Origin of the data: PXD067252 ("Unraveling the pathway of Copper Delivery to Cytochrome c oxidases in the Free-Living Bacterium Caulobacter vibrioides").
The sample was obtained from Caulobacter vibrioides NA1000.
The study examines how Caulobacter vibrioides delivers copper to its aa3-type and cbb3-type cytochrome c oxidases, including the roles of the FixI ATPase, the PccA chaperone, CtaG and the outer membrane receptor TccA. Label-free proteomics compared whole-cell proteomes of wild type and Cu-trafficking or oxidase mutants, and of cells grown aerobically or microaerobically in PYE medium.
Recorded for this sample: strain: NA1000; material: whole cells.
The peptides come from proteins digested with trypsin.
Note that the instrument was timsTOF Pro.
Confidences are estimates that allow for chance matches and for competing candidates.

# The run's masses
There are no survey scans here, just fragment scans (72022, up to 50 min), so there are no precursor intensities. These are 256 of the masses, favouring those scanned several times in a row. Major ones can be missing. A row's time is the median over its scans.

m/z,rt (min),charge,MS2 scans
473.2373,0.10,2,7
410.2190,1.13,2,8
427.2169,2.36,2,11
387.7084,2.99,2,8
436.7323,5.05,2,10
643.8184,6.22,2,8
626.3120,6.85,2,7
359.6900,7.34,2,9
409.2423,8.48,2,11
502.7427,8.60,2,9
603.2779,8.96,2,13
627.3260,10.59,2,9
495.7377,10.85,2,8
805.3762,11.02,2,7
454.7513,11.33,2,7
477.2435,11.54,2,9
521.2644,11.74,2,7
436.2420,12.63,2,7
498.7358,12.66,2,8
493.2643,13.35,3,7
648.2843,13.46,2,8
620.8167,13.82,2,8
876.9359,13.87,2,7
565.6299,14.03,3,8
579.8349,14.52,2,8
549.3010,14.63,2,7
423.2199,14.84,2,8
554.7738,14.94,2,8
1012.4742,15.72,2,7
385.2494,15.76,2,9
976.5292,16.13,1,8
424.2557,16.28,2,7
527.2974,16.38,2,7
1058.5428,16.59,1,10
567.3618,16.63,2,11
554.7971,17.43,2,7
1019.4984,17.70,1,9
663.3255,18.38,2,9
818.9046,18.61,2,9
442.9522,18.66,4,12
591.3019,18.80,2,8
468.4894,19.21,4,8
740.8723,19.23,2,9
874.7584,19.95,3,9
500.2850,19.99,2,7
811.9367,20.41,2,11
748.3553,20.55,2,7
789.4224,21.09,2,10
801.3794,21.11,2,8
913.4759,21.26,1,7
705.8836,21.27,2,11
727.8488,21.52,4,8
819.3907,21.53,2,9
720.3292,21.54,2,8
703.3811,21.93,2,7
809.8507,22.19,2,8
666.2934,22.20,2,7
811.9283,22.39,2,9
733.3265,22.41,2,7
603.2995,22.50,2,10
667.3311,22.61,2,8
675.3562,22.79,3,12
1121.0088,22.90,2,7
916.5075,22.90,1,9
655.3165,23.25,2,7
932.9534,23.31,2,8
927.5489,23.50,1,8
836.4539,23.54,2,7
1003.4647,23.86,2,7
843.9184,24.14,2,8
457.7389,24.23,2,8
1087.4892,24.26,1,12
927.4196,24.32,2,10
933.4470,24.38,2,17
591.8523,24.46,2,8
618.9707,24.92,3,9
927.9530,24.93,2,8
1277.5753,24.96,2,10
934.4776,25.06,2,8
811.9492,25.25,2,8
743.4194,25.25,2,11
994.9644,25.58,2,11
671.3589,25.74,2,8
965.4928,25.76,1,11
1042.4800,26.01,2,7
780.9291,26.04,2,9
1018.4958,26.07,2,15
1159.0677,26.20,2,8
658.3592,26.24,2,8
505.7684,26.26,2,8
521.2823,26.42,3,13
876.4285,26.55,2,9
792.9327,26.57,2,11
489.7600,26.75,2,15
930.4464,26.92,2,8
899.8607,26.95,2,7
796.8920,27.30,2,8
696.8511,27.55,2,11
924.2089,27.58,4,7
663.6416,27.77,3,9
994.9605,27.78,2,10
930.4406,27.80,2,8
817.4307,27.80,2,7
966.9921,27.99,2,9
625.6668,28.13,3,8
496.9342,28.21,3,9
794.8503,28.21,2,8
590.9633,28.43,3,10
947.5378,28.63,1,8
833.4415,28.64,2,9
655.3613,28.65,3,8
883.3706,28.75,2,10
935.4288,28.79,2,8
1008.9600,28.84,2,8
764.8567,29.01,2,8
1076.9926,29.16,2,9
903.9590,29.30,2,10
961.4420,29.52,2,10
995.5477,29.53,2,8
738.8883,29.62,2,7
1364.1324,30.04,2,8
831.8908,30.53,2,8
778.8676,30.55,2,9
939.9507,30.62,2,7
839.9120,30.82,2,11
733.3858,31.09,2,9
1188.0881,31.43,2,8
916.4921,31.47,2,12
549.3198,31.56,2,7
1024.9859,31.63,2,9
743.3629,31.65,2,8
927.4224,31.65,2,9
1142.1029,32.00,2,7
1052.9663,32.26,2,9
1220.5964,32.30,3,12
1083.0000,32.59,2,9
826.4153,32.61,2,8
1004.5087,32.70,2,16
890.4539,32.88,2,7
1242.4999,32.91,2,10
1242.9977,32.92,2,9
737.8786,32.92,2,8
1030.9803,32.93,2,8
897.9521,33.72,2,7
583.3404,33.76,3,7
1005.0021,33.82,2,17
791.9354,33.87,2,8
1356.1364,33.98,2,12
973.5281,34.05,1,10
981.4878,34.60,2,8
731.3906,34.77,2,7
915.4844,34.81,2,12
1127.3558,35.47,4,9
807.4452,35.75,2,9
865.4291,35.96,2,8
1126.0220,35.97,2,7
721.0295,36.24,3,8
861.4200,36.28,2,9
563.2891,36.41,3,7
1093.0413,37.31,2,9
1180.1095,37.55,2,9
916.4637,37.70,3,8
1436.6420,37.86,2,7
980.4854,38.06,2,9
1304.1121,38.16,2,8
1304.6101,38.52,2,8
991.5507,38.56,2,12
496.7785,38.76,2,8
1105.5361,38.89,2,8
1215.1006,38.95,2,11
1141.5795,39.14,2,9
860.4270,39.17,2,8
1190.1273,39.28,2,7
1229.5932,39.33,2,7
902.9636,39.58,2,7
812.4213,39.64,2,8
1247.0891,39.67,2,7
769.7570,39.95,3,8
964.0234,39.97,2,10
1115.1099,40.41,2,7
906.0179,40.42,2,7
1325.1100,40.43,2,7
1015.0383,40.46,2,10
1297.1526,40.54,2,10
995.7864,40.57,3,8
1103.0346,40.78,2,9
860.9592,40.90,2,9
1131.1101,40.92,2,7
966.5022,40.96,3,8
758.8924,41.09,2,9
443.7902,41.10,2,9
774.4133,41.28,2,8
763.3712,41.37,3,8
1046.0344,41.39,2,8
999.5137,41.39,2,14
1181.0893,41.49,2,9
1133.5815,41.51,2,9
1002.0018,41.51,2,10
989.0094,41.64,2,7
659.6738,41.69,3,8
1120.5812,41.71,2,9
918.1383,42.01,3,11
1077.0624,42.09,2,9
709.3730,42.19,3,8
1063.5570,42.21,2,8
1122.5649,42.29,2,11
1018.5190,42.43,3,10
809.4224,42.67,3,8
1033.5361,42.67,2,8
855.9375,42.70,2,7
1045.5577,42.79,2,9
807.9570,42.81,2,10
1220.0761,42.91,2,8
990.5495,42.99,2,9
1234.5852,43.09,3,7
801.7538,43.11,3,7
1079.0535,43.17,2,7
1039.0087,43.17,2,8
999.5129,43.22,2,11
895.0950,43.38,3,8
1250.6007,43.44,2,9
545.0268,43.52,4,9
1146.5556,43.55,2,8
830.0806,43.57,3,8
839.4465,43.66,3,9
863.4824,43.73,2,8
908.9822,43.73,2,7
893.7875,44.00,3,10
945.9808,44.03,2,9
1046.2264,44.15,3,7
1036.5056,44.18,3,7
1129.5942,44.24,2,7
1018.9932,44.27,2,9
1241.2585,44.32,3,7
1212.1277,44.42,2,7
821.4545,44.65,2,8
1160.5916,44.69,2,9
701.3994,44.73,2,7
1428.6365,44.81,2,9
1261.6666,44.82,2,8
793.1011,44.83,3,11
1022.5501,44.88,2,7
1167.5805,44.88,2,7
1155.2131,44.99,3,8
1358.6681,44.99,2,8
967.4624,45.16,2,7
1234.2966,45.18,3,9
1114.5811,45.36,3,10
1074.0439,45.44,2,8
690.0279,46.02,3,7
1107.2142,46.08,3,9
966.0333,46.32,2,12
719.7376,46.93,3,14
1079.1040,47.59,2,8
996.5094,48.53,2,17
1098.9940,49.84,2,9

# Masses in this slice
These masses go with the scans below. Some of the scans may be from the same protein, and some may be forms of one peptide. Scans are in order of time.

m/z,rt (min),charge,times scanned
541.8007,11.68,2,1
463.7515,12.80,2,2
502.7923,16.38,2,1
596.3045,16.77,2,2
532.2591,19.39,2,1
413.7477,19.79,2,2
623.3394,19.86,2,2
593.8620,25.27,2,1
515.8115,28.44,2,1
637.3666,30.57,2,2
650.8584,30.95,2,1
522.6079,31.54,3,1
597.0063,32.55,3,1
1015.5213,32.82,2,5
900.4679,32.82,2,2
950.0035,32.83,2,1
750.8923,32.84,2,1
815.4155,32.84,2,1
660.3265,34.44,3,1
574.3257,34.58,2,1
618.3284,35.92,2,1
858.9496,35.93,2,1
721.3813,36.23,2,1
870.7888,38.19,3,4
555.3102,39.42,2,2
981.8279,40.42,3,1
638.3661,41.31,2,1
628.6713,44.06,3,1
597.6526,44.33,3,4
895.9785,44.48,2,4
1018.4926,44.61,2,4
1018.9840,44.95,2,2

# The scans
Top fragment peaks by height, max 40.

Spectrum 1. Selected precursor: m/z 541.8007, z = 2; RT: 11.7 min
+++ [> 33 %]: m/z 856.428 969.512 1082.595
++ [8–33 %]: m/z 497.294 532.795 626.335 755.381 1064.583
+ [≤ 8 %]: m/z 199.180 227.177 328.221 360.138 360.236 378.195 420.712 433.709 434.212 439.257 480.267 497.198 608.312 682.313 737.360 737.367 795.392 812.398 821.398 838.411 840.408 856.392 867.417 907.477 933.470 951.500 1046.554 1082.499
Plausible peptides:
1) ILTEEHGKR 99%
Peak labels: 199.18 -> a2; 227.18 -> b2; 328.22 -> b3; 360.14 -> int(TEE); 360.24 -> y3; 378.20 -> y6++; 439.26 -> b4-H2O; 480.27 -> y4-NH3; 497.20 -> int(TEEH); 497.29 -> y4; 532.80 -> parent-H2O++; 626.34 -> y5; 737.37 -> y6-H2O; 755.38 -> y6; 838.41 -> y7-H2O; 856.43 -> y7; 951.50 -> y8-H2O; 969.51 -> y8; 1082.60 -> parent

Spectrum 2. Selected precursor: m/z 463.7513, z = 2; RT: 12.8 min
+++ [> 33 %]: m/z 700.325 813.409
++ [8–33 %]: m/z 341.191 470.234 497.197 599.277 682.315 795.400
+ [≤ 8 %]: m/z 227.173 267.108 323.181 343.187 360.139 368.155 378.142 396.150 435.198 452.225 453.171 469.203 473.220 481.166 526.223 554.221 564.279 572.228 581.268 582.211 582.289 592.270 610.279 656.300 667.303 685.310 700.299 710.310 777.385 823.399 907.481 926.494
Compared with scan 1, this peptide measures about 156.10 Da lighter. Recurring here: that scan's b2. Moved by the same mass: that scan's y4 to 341.19 (y3 here), y5 to 470.23 (y4 here), y6 to 599.28 (y5 here), y7 to 700.33 (y6 here), y8 to 813.41 (y7 here).
Plausible peptides:
1) ILTEEHGK 99%
Peak labels: 227.17 -> b2; 267.11 -> int(EH); 323.18 -> y3-H2O; 341.19 -> y3; 360.14 -> int(TEE); 378.14 -> int(EEH-H2O); 396.15 -> int(EEH); 452.23 -> y4-H2O; 453.17 -> int(EEHG); 470.23 -> y4; 473.22 -> int(LTEE); 497.20 -> int(TEEH); 581.27 -> y5-H2O; 599.28 -> y5; 682.32 -> y6-H2O; 700.33 -> y6; 795.40 -> y7-H2O; 813.41 -> y7; 926.49 -> parent

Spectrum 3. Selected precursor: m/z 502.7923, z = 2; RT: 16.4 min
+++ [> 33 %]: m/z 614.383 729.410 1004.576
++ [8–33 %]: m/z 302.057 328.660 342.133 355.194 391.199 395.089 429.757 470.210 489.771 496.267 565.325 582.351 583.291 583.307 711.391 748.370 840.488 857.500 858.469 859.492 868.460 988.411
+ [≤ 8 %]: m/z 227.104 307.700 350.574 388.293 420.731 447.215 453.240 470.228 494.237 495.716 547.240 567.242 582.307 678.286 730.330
Plausible peptides:
1) FKDPEKLK 99%
Peak labels: 227.10 -> int(PE); 307.70 -> y5++; 355.19 -> int(PEK); 388.29 -> y3; 391.20 -> b3; 420.73 -> b7-H2O++; 614.38 -> y5; 711.39 -> y6-H2O; 729.41 -> y6; 840.49 -> y7-NH3; 857.50 -> y7; 858.47 -> b7; 1004.58 -> parent

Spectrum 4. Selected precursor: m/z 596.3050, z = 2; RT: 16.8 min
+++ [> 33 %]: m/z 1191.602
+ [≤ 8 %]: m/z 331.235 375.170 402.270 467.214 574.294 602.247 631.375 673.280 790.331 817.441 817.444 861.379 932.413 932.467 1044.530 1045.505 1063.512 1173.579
Plausible peptides:
1) KMDGETGAAAIK 99%
Peak labels: 331.24 -> y3; 375.17 -> b3; 402.27 -> y4; 631.38 -> y7; 790.33 -> b8; 817.44 -> y9; 861.38 -> b9; 932.41 -> b10; 932.47 -> y10; 1045.51 -> b11; 1063.51 -> y11; 1191.60 -> parent

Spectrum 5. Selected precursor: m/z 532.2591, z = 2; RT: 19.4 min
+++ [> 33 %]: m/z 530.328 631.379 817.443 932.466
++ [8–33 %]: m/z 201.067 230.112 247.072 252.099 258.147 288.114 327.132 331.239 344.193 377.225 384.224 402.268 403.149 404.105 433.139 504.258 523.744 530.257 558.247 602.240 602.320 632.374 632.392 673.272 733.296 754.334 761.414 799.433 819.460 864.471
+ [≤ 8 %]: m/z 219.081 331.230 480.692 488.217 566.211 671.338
Relative to scan 4, the neutral mass is about 128.09 Da lighter. The peaks in common include scan 4's y3, y4, y7, y9 and y10. Moved by the same mass: that scan's b3 to 247.07 (b2 here), b9 to 733.30 (b8 here).
Plausible peptides:
1) MDGETGAAAIK 99%
Peak labels: 219.08 -> a2; 230.11 -> int(TGA); 247.07 -> b2; 331.23 -> y3; 402.27 -> y4; 433.14 -> b4; 523.74 -> parent-NH3++; 530.33 -> y6; 631.38 -> y7; 733.30 -> b8; 799.43 -> y9-H2O; 817.44 -> y9; 932.47 -> y10

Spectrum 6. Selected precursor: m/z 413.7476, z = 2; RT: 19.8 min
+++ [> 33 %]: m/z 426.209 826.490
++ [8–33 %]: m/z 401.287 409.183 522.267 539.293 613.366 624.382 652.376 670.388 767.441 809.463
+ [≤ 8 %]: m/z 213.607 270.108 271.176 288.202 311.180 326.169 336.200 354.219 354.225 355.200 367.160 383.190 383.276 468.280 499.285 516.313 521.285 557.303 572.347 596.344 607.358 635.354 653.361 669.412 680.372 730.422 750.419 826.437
Plausible peptides:
1) RGPDILR 99%
Peak labels: 213.61 -> b4++; 270.11 -> int(GPD); 271.18 -> y2-NH3; 288.20 -> y2; 311.18 -> b3; 326.17 -> int(PDI); 383.19 -> int(GPDI); 383.28 -> y3-H2O; 401.29 -> y3; 409.18 -> b4-NH3; 426.21 -> b4; 499.29 -> y4-NH3; 516.31 -> y4; 521.29 -> b5-H2O; 522.27 -> b5-NH3; 539.29 -> b5; 596.34 -> y5-NH3; 613.37 -> y5; 624.38 -> a6; 635.35 -> b6-NH3; 652.38 -> b6; 653.36 -> y6-NH3; 670.39 -> y6; 826.49 -> parent

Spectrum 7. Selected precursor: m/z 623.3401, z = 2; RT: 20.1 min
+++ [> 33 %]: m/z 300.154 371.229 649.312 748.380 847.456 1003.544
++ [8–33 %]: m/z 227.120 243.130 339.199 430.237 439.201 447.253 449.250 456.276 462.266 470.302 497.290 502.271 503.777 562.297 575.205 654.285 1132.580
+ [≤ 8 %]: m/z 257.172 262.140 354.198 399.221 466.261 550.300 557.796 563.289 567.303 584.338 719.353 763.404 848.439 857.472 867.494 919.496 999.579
Plausible peptides: no peptide assigned

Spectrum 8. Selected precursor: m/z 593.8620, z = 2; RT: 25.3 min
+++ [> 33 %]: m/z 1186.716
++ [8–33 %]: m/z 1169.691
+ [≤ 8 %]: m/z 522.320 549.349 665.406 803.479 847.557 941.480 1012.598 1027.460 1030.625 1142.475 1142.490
Plausible peptides:
1) RINPLAPIHR 90%
Peak labels: 522.32 -> y4; 665.41 -> b6; 803.48 -> y7; 1012.60 -> b9; 1030.63 -> y9; 1186.72 -> parent

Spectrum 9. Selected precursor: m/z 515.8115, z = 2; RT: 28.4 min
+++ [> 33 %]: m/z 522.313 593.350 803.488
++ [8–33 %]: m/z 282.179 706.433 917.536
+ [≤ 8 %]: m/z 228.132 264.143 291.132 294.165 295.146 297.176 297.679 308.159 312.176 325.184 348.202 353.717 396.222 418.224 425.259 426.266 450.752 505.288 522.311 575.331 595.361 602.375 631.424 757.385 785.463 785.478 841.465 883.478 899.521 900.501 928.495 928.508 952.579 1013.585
Plausible peptides:
1) INPLAPIHR 99%
Peak labels: 228.13 -> b2; 282.18 -> int(PLA); 294.17 -> y2-H2O; 295.15 -> y2-NH3; 297.18 -> y5++; 308.16 -> b3-NH3; 312.18 -> y2; 325.18 -> b3; 348.20 -> int(PIH); 353.72 -> y6++; 396.22 -> int(NPLA); 425.26 -> y3; 450.75 -> y8-NH3++; 505.29 -> y4-NH3; 522.31 -> y4; 593.35 -> y5; 706.43 -> y6; 803.49 -> y7; 900.50 -> y8-NH3; 917.54 -> y8

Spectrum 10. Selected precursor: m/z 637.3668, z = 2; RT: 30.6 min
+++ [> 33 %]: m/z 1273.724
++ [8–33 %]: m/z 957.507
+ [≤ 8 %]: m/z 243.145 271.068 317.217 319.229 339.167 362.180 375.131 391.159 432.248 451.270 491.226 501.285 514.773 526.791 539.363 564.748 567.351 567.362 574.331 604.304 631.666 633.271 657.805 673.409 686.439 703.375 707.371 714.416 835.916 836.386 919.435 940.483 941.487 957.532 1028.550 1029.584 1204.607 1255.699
Plausible peptides:
1) RPTLVFQDAVK 99%
Peak labels: 317.22 -> y3; 432.25 -> y4; 451.27 -> b4-NH3; 514.77 -> b9++; 539.36 -> a5; 567.36 -> b5; 707.37 -> y6; 714.42 -> b6; 940.48 -> b8-NH3; 941.49 -> b8-NH3 isotope; 957.51 -> b8; 1028.55 -> b9; 1273.72 -> parent

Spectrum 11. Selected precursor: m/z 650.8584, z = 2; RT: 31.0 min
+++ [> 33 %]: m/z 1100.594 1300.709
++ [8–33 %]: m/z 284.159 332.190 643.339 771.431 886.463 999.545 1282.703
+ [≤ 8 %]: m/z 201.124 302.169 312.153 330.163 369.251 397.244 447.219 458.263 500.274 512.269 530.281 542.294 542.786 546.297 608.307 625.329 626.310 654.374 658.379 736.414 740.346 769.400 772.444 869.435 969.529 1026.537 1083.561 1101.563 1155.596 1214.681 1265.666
Plausible peptides:
1) SLTLDKPVDGQK 99%
Peak labels: 201.12 -> b2; 284.16 -> b3-H2O; 302.17 -> b3; 312.15 -> int(PVD); 330.16 -> int(TLD); 332.19 -> y3; 397.24 -> b4-H2O; 447.22 -> y4; 458.26 -> int(TLDK); 500.27 -> y9++; 512.27 -> b5-H2O; 530.28 -> b5; 542.29 -> y10-NH3++; 546.30 -> y5; 625.33 -> y6-H2O; 626.31 -> y6-NH3; 643.34 -> y6; 658.38 -> b6; 771.43 -> y7; 869.44 -> y8-NH3; 886.46 -> y8; 969.53 -> b9; 999.55 -> y9; 1026.54 -> b10; 1083.56 -> y10-NH3; 1100.59 -> y10; 1300.71 -> parent

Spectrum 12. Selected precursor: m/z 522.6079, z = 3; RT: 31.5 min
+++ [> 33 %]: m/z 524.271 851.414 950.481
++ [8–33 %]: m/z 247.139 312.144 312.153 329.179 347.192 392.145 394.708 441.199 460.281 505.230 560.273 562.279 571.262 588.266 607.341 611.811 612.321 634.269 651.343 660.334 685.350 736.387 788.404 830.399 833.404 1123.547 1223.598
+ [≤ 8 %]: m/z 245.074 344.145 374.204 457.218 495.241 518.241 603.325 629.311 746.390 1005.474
Plausible peptides:
1) VPFVATYHGVYNAK 90%
Peak labels: 394.71 -> y7++; 518.24 -> y9-NH3++; 562.28 -> y10++; 611.81 -> y11++; 651.34 -> y6; 685.35 -> y12++; 788.40 -> y7; 1123.55 -> y10

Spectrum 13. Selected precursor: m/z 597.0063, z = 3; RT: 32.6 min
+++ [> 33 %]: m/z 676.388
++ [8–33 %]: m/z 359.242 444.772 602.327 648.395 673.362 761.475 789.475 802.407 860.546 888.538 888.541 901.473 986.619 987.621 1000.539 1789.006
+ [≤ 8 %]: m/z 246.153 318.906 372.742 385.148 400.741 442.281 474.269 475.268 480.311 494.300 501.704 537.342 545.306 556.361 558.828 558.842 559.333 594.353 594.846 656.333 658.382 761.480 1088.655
Plausible peptides:
1) ATLRPHIVVEAGADLAR 99%
Peak labels: 246.15 -> y2; 359.24 -> y3; 442.28 -> b4; 444.77 -> b8++; 474.27 -> y4; 494.30 -> b9++; 545.31 -> y5; 558.83 -> b10++; 594.35 -> b11++; 602.33 -> y6; 648.40 -> a6; 656.33 -> y7-NH3; 658.38 -> b13++; 673.36 -> y7; 676.39 -> b6; 761.48 -> a7; 789.48 -> b7; 802.41 -> y8; 860.55 -> a8; 888.54 -> b8; 901.47 -> y9; 987.62 -> b9; 1000.54 -> y10; 1789.01 -> parent

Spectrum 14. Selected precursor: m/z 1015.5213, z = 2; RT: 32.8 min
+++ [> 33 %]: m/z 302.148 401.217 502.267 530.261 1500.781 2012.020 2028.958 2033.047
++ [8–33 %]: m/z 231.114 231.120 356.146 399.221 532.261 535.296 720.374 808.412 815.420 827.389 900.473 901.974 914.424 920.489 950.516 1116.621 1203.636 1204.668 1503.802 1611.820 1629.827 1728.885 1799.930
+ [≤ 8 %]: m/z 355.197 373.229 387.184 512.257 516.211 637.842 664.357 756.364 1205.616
Plausible peptides:
1) MVAVEPEASPVLSGGAPGPHK 99%
Peak labels: 231.11 -> b2; 302.15 -> b3; 355.20 -> int(ASPV); 356.15 -> int(EPE); 399.22 -> int(VAVE); 401.22 -> b4; 502.27 -> a5; 512.26 -> b5-H2O; 530.26 -> b5; 535.30 -> y5; 637.84 -> y14++; 720.37 -> y8; 756.36 -> b7; 815.42 -> y17++; 827.39 -> b8; 900.47 -> y19++; 914.42 -> b9; 920.49 -> y10; 1116.62 -> y12; 1203.64 -> y13; 1205.62 -> b12-H2O; 1500.78 -> y16; 1611.82 -> y17-H2O; 1629.83 -> y17; 1728.89 -> y18; 1799.93 -> y19

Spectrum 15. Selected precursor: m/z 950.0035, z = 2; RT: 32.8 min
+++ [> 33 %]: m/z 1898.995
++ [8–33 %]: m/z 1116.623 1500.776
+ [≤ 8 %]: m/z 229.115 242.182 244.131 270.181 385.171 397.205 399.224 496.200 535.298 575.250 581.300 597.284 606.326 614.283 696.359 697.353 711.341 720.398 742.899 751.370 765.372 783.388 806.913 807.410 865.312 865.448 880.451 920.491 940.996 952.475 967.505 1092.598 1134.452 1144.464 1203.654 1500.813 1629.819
Compared with scan 14, this peptide measures about 131.04 Da lighter. Recurring here: scan 14's y5, y10, y12, y13, y16 and y17. Moved by the same mass: that scan's b4 to 270.18 (b3 here), b5 to 399.22 (b4 here), b8 to 696.36 (b7 here), b9 to 783.39 (b8 here).
Plausible peptides:
1) VAVEPEASPVLSGGAPGPHK 90%
Peak labels: 242.18 -> a3; 270.18 -> b3; 385.17 -> int(PEAS); 397.21 -> int(AVEP); 399.22 -> b4; 535.30 -> y5; 606.33 -> y6; 696.36 -> b7; 765.37 -> b8-H2O; 783.39 -> b8; 806.91 -> y17-NH3++; 807.41 -> y9; 880.45 -> b9; 920.49 -> y10; 941.00 -> parent-H2O++; 1092.60 -> b11; 1116.62 -> y12; 1203.65 -> y13; 1500.78 -> y16; 1629.82 -> y17; 1899.00 -> parent

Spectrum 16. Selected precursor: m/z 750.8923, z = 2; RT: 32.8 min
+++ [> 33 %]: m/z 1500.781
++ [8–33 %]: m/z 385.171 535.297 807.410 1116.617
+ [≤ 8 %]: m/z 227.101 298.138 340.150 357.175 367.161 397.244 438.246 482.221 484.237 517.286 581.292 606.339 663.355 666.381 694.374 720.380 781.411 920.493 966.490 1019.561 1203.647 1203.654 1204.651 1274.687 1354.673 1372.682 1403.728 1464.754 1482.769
Against scan 15, this peptide measures about 398.22 Da lighter. The peaks in common include that scan's y5, y6, y9, y10, y12 and y13. Shifted by that mass: that scan's b7 to 298.14 (b3 here), b8 to 385.17 (b4 here), b9 to 482.22 (b5 here), b11 to 694.37 (b7 here).
Plausible peptides:
1) PEASPVLSGGAPGPHK 99%
Peak labels: 227.10 -> b2; 298.14 -> b3; 357.18 -> a4; 367.16 -> b4-H2O; 385.17 -> b4; 397.24 -> int(SPVL); 438.25 -> y4; 482.22 -> b5; 535.30 -> y5; 581.29 -> b6; 606.34 -> y6; 663.36 -> y7; 666.38 -> a7; 694.37 -> b7; 720.38 -> y8; 781.41 -> b8; 807.41 -> y9; 920.49 -> y10; 966.49 -> b11; 1019.56 -> y11; 1116.62 -> y12; 1203.65 -> y13; 1204.65 -> y13 isotope; 1274.69 -> y14; 1354.67 -> b15; 1403.73 -> y15; 1500.78 -> parent

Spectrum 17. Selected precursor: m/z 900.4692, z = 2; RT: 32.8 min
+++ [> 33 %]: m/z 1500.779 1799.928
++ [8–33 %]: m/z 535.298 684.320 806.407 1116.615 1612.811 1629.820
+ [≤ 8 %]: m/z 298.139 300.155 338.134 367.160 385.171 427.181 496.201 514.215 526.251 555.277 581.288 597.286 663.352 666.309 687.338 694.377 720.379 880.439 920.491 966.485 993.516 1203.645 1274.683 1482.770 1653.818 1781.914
Relative to scan 15, this peptide measures about 99.07 Da lighter. Recurring here: scan 15's y5, y10, y12, y13, y16 and y17. Shifted by that mass: that scan's b4 to 300.16 (b3 here), b7 to 597.29 (b6 here), b8 to 684.32 (b7 here), b11 to 993.52 (b10 here).
Plausible peptides:
1) AVEPEASPVLSGGAPGPHK 99%
Peak labels: 298.14 -> int(PEA); 300.16 -> b3; 385.17 -> int(PEAS); 427.18 -> int(EPEA); 526.25 -> b5; 535.30 -> y5; 581.29 -> int(PEASPV); 597.29 -> b6; 663.35 -> y7; 666.31 -> b7-H2O; 684.32 -> b7; 720.38 -> y8; 806.41 -> y17-H2O++; 880.44 -> b9; 920.49 -> y10; 993.52 -> b10; 1116.62 -> y12; 1203.65 -> y13; 1274.68 -> y14; 1482.77 -> y16-H2O; 1500.78 -> y16; 1629.82 -> y17; 1653.82 -> b18; 1799.93 -> parent

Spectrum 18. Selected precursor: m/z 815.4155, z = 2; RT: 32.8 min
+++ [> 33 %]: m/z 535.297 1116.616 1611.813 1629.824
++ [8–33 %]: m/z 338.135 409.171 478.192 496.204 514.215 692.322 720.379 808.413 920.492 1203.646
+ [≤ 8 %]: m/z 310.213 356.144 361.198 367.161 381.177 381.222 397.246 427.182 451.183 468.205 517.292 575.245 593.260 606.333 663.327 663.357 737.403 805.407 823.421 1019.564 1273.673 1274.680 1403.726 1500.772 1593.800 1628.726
Compared with scan 16, the neutral mass is about 129.05 Da heavier. The peaks in common include scan 16's y7, y8, y10, y11, y12, y13, y14 and y15. Moved by the same mass: that scan's b2 to 356.14 (b3 here), b3 to 427.18 (b4 here), b4 to 514.22 (b5 here), b7 to 823.42 (b8 here).
Plausible peptides:
1) EPEASPVLSGGAPGPHK 99%
Peak labels: 310.21 -> int(PVL); 338.14 -> b3-H2O; 356.14 -> b3; 381.22 -> y3; 397.25 -> int(SPVL); 409.17 -> b4-H2O; 427.18 -> b4; 496.20 -> b5-H2O; 514.22 -> b5; 535.30 -> y5; 593.26 -> b6-H2O; 606.33 -> y6; 663.36 -> y7; 692.32 -> b7-H2O; 720.38 -> y8; 805.41 -> b8-H2O; 823.42 -> b8; 920.49 -> y10; 1019.56 -> y11; 1116.62 -> y12; 1203.65 -> y13; 1274.68 -> y14; 1403.73 -> y15; 1500.77 -> y16; 1629.82 -> parent

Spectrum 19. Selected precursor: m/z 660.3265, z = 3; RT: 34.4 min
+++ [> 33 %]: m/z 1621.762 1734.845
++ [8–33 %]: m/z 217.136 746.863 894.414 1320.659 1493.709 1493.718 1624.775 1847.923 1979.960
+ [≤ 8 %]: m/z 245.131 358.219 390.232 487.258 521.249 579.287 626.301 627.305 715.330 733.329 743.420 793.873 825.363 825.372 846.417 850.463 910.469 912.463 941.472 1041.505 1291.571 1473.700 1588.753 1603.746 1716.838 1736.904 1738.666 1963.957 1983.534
Plausible peptides:
1) MILEGDFQRPWTDKDK 90%
Peak labels: 217.14 -> a2; 245.13 -> b2; 358.22 -> b3; 390.23 -> y3; 487.26 -> b4; 746.86 -> y12++; 1320.66 -> y10; 1603.75 -> y13-H2O; 1621.76 -> y13; 1716.84 -> y14-H2O; 1734.85 -> y14; 1847.92 -> y15

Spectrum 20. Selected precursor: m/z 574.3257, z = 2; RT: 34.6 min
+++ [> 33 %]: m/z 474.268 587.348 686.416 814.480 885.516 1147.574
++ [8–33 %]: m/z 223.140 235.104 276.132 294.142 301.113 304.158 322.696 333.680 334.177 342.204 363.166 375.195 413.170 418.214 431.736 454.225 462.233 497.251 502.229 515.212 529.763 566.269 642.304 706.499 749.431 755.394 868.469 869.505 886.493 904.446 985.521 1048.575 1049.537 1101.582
Plausible peptides:
1) VYAQVLGLER 99%
Peak labels: 304.16 -> y2; 334.18 -> b3; 363.17 -> int(YAQ); 462.23 -> b4; 474.27 -> y4; 587.35 -> y5; 686.42 -> y6; 814.48 -> y7; 885.52 -> y8; 1048.58 -> y9

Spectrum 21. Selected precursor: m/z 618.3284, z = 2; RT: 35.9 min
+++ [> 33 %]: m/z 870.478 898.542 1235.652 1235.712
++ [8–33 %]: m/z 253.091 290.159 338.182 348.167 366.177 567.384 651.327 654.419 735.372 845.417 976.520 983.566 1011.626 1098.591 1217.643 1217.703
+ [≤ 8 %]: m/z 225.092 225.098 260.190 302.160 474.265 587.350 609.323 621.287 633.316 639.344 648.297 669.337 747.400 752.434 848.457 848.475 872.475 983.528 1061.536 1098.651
Plausible peptides:
1) HDLPWIAVER 99%
Peak labels: 225.10 -> a2; 253.09 -> b2; 338.18 -> a3; 348.17 -> b3-H2O; 366.18 -> b3; 474.27 -> y4; 587.35 -> y5; 609.32 -> parent-H2O++; 870.48 -> y7; 983.57 -> y8; 1061.54 -> b9; 1098.59 -> y9; 1235.65 -> parent
Another precursor seems to contribute: HSIPFSPPIIK [z=2] - 567.38 -> y5; 654.42 -> y6; 669.34 -> b6; 898.54 -> y8; 976.52 -> b9; 1011.63 -> y9; 1098.65 -> y10

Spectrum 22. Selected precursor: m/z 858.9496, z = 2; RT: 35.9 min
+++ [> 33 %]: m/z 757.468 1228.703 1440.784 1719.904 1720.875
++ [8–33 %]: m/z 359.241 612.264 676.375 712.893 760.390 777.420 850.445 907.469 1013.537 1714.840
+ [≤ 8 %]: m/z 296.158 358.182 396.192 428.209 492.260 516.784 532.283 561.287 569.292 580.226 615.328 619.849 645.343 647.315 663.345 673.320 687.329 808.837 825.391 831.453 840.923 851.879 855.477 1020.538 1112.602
Plausible peptides:
1) FEPDVVSADRIEALR 90%
Peak labels: 359.24 -> y3; 569.29 -> int(PDVVSA); 757.47 -> y6; 850.45 -> parent-NH3++; 855.48 -> y7-NH3; 1013.54 -> y9-NH3; 1112.60 -> y10-NH3; 1228.70 -> y11; 1440.78 -> y13

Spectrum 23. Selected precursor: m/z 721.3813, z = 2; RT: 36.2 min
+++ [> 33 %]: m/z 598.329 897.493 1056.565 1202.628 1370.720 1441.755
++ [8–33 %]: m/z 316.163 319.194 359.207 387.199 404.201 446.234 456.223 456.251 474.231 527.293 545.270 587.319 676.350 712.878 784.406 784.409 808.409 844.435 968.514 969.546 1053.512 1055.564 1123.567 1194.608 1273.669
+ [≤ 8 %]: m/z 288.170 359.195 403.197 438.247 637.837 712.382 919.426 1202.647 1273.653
Plausible peptides:
1) APAFSALWAAHATK 99%
Peak labels: 316.16 -> int(PAF); 319.19 -> y3; 359.21 -> a4; 387.20 -> b4; 403.20 -> int(PAFS); 438.25 -> y4-H2O; 456.22 -> b5-H2O; 456.25 -> y4; 474.23 -> b5; 527.29 -> y5; 545.27 -> b6; 587.32 -> int(PAFSAL); 598.33 -> y6; 712.38 -> parent-H2O++; 712.88 -> parent-H2O++ isotope; 784.41 -> y7; 844.44 -> b8; 897.49 -> y8; 1055.56 -> y10; 1056.57 -> y10 isotope; 1123.57 -> b11; 1194.61 -> b12; 1202.63 -> y11; 1273.67 -> y12; 1370.72 -> y13; 1441.76 -> parent

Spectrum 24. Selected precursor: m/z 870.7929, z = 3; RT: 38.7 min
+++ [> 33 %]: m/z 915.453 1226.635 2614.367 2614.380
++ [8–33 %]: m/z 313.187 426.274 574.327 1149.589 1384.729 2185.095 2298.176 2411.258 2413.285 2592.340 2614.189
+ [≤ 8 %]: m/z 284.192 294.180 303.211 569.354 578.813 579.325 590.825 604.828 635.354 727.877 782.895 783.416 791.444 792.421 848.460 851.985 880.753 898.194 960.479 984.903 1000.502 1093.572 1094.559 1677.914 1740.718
Plausible peptides:
1) AQLIWRPYQLDPTLPEDGVDRK 90%
Peak labels: 303.21 -> y2; 313.19 -> b3; 426.27 -> b4; 569.35 -> int(LIWR); 574.33 -> y5; 578.81 -> b9++; 635.35 -> b10++; 727.88 -> y13++; 782.90 -> y14-H2O++; 848.46 -> b14++; 915.45 -> y8; 1149.59 -> y19++; 1226.64 -> y11; 1384.73 -> b11; 1677.91 -> b14-H2O; 2185.10 -> y18; 2298.18 -> y19; 2411.26 -> y20

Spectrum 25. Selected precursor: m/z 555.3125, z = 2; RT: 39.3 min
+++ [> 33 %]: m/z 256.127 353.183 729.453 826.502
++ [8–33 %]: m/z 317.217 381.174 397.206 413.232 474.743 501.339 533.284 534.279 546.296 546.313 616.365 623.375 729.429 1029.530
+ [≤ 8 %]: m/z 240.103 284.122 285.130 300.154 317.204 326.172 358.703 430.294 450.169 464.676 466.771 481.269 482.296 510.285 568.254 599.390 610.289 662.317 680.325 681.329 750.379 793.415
Plausible peptides:
1) SN(-nh3)VPLDAILGK 70%
Peak labels: 256.13 -> a3; 284.12 -> b3; 300.15 -> int(LDA); 317.22 -> y3; 326.17 -> int(PLD); 353.18 -> a4; 381.17 -> b4; 397.21 -> int(PLDA); 501.34 -> y5; 546.31 -> parent-H2O++; 616.37 -> y6; 623.38 -> int(PLDAIL); 662.32 -> b7-H2O; 680.33 -> b7; 729.45 -> y7; 793.42 -> b8; 826.50 -> y8

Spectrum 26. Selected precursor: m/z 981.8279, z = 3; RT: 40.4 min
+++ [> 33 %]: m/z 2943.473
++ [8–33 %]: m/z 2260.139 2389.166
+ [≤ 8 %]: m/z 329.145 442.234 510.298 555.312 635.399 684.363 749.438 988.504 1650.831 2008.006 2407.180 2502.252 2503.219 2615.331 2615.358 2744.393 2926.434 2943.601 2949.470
Plausible peptides:
1) AQELIEAT(-h2o)PGAVMPQQFENSANPLIHR 30%
Peak labels: 329.15 -> b3; 442.23 -> b4; 555.31 -> b5; 635.40 -> y5; 749.44 -> y6; 1650.83 -> y14; 2260.14 -> y21; 2389.17 -> y22; 2502.25 -> y23; 2615.33 -> y24; 2744.39 -> y25; 2943.47 -> parent

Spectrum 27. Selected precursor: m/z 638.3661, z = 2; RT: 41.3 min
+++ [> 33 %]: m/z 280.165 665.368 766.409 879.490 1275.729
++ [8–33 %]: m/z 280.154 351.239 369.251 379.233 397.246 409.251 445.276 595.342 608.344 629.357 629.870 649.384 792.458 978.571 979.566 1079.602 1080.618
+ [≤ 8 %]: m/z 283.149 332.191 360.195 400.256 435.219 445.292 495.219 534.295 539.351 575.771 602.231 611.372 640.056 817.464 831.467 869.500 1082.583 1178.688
Plausible peptides:
1) PVTVLTGYLGAGK 99%
Peak labels: 280.17 -> b3-H2O; 332.19 -> y4; 369.25 -> a4; 379.23 -> b4-H2O; 397.25 -> b4; 445.28 -> y5; 608.34 -> y6; 611.37 -> b6; 629.36 -> parent-H2O++; 665.37 -> y7; 766.41 -> y8; 831.47 -> b8; 879.49 -> y9; 978.57 -> y10; 1079.60 -> y11; 1178.69 -> y12; 1275.73 -> parent

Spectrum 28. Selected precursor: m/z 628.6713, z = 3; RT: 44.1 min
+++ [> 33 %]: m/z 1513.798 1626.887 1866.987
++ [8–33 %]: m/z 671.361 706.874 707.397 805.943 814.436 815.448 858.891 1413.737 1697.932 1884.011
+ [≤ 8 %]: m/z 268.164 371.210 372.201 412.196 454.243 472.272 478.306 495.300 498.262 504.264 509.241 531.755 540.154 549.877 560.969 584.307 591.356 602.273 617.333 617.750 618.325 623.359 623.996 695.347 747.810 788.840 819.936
Plausible peptides:
1) WALTAGVQDHVVEALFK 90%
Peak labels: 371.21 -> b3; 454.24 -> b4-H2O; 478.31 -> y4; 531.76 -> b10-NH3++; 584.31 -> y10-H2O++; 671.36 -> y12++; 695.35 -> b13-NH3++; 706.87 -> y13++; 1513.80 -> y14; 1626.89 -> y15; 1697.93 -> y16; 1884.01 -> parent

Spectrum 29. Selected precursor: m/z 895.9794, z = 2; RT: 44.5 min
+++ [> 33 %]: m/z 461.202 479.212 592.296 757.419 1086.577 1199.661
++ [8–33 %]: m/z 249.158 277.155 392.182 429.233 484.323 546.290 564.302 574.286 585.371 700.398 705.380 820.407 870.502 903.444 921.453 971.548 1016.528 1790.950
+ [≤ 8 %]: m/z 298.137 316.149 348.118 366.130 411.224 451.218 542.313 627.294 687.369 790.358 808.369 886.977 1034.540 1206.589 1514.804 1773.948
Plausible peptides:
1) IYDSIIDTIGDTPLVR 99%
Peak labels: 249.16 -> a2; 277.16 -> b2; 298.14 -> int(DSI-H2O); 316.15 -> int(DSI); 348.12 -> int(YDS-H2O); 366.13 -> int(YDS); 392.18 -> b3; 429.23 -> int(DSII); 451.22 -> a4; 461.20 -> b4-H2O; 479.21 -> b4; 484.32 -> y4; 564.30 -> a5; 574.29 -> b5-H2O; 585.37 -> y5; 592.30 -> b5; 687.37 -> b6-H2O; 700.40 -> y6; 705.38 -> b6; 757.42 -> y7; 820.41 -> b7; 870.50 -> y8; 886.98 -> parent-H2O++; 903.44 -> b8-H2O; 921.45 -> b8; 971.55 -> y9; 1016.53 -> b9-H2O; 1034.54 -> b9; 1086.58 -> y10; 1199.66 -> y11; 1206.59 -> b11; 1514.80 -> y14; 1790.95 -> parent

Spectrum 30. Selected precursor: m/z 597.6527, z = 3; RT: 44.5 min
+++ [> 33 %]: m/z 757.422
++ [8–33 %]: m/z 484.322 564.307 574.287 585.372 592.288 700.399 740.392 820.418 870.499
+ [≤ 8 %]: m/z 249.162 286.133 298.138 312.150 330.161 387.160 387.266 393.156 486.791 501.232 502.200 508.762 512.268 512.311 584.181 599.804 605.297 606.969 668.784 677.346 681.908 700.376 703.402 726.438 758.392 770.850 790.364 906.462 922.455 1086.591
The same neutral mass as scan 29, in a different charge state and at about the same time. The peaks in common include that scan's b5, b7, y4, y5, y6, y7, y8 and y10.
Plausible peptides:
1) IYDSIIDTIGDTPLVR 99%
Peak labels: 249.16 -> a2; 387.27 -> y3; 484.32 -> y4; 564.31 -> a5; 574.29 -> b5-H2O; 585.37 -> y5; 592.29 -> b5; 700.40 -> y6; 740.39 -> y7-NH3; 757.42 -> y7; 820.42 -> b7; 870.50 -> y8; 1086.59 -> y10

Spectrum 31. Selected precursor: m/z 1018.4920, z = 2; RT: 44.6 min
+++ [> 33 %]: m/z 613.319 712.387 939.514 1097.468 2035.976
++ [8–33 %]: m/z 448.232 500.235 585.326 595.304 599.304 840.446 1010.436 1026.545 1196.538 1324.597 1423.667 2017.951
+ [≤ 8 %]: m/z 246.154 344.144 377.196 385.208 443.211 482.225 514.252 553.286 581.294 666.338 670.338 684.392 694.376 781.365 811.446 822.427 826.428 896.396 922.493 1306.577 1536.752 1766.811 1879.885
Plausible peptides:
1) GVIDDIVQVSNDDAFAMAR 99%
Peak labels: 246.15 -> y2; 344.14 -> int(IDD); 377.20 -> y3; 385.21 -> b4; 443.21 -> int(VIDD); 448.23 -> y4; 482.23 -> b5-H2O; 500.24 -> b5; 585.33 -> a6; 595.30 -> y5; 613.32 -> b6; 666.34 -> y6; 684.39 -> a7; 694.38 -> b7-H2O; 712.39 -> b7; 781.37 -> y7; 840.45 -> b8; 896.40 -> y8; 922.49 -> b9-NH3; 939.51 -> b9; 1010.44 -> y9; 1026.55 -> b10; 1097.47 -> y10; 1196.54 -> y11; 1306.58 -> y12-H2O; 1324.60 -> y12; 1423.67 -> y13; 1536.75 -> y14; 1766.81 -> y16; 1879.89 -> y17; 2035.98 -> parent

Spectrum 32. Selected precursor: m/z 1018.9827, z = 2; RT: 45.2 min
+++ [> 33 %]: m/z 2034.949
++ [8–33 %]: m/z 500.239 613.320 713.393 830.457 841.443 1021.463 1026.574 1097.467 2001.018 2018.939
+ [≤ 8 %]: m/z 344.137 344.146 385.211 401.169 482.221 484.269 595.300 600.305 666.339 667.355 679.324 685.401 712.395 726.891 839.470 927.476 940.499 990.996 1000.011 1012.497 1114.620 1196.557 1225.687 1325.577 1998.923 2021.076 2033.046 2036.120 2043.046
Compared with scan 31, this peptide measures about 0.98 Da heavier. Shared peaks include scan 31's b4, b5, b6, b7, y5, y6, y10 and y11. Moved by the same mass: that scan's b8 to 841.44, b9 to 940.50, y12 to 1325.58.
Plausible peptides:
1) GVIDDIVQ(deam)VSNDDAFAMAR 90%
Peak labels: 344.15 -> int(IDD); 385.21 -> b4; 482.22 -> b5-H2O; 500.24 -> b5; 595.30 -> y5; 613.32 -> b6; 666.34 -> y6; 712.40 -> b7; 841.44 -> b8; 940.50 -> b9; 1097.47 -> y10; 1196.56 -> y11; 1325.58 -> y12

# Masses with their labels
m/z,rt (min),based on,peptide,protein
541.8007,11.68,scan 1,ILTEEHGKR,Low-affinity zinc transport protein (A0A0H3C3B1)
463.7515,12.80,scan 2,ILTEEHGK,Low-affinity zinc transport protein (A0A0H3C3B1)
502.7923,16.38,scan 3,FKDPEKLK,FrnE protein (A0A0H3C932)
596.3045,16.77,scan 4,KMDGETGAAAIK,Uncharacterized protein (A0A0H3C8Q0)
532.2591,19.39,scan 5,MDGETGAAAIK,Uncharacterized protein (A0A0H3C8Q0)
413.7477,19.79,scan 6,RGPDILR,Low-affinity zinc transport protein (A0A0H3C3B1)
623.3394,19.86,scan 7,unknown,-
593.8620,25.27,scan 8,RINPLAPIHR,Low-affinity zinc transport protein (A0A0H3C3B1)
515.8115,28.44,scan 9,INPLAPIHR,Low-affinity zinc transport protein (A0A0H3C3B1)
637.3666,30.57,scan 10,RPTLVFQDAVK,GlcG-family protein (A0A0H3C8M6)
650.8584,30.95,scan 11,SLTLDKPVDGQK,Low-affinity zinc transport protein (A0A0H3C3B1)
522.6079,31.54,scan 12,VPFVATYHGVYNAK,Glycosyltransferase (A0A0H3C8N1)
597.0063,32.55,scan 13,ATLRPHIVVEAGADLAR,General stress protein 17O (A0A0H3C729)
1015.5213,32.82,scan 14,MVAVEPEASPVLSGGAPGPHK,cysteine synthase (A0A0H3CE62)
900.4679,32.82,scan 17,AVEPEASPVLSGGAPGPHK,cysteine synthase (A0A0H3CE62)
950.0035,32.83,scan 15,VAVEPEASPVLSGGAPGPHK,cysteine synthase (A0A0H3CE62)
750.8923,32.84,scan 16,PEASPVLSGGAPGPHK,cysteine synthase (A0A0H3CE62)
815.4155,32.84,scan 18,EPEASPVLSGGAPGPHK,cysteine synthase (A0A0H3CE62)
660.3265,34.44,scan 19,MILEGDFQRPWTDKDK,Low-affinity zinc transport protein (A0A0H3C3B1)
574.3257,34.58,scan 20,VYAQVLGLER,Glycosyltransferase (A0A0H3C8N1)
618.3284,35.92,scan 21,HDLPWIAVER,Glutathione-regulated potassium-efflux system protein kefC (A0A0H3CDT7)
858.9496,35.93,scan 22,FEPDVVSADRIEALR,Glycosyltransferase (A0A0H3C8N1)
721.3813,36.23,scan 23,APAFSALWAAHATK,Glycosyltransferase (A0A0H3C8N1)
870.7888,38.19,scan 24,AQLIWRPYQLDPTLPEDGVDRK,FrnE protein (A0A0H3C932)
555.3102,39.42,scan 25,SN(-nh3)VPLDAILGK (uncertain),"Low-affinity zinc transport protein (A0A0H3C3B1), if the peptide is right"
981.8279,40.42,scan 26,AQELIEAT(-h2o)PGAVMPQQFENSANPLIHR (only a guess),"cysteine synthase (A0A0H3CE62), if the peptide is right"
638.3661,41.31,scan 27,PVTVLTGYLGAGK,Low-affinity zinc transport protein (A0A0H3C3B1)
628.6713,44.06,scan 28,WALTAGVQDHVVEALFK,FrnE protein (A0A0H3C932)
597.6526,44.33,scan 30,IYDSIIDTIGDTPLVR,cysteine synthase (A0A0H3CE62)
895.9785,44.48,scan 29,IYDSIIDTIGDTPLVR,cysteine synthase (A0A0H3CE62)
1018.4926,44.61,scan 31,GVIDDIVQVSNDDAFAMAR,cysteine synthase (A0A0H3CE62)
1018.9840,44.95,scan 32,GVIDDIVQ(deam)VSNDDAFAMAR,cysteine synthase (A0A0H3CE62)

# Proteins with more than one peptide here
- Scans 1, 2, 6, 8, 9, 11, 19 and 27: 8 peptides of Low-affinity zinc transport protein (CCNA_00323, A0A0H3C3B1). These scans cover residues 12-24, 31-39, 180-189, 274-285, 297-303 and 324-339 of its 365 residues. Scan 25 may belong here too.
- Scans 3, 24 and 28: 3 peptides of FrnE protein (CCNA_01919, A0A0H3C932). These scans cover residues 39-60, 67-74 and 111-127 of its 214 residues.
- Scans 4 and 5: 2 peptides of Uncharacterized protein (CCNA_01125, A0A0H3C8Q0). These scans cover residues 26-37 of its 159 residues.
- Scans 12, 20, 22 and 23: 4 peptides of Glycosyltransferase (CCNA_01104, A0A0H3C8N1). These scans cover residues 98-125, 176-190 and 379-388 of its 390 residues.
- Scans 14, 15, 16, 17, 18, 29, 30, 31 and 32: 7 peptides of cysteine synthase (CCNA_03740, A0A0H3CE62). These scans cover residues 21-36, 219-239 and 255-273 of its 328 residues. Scan 26 may belong here too.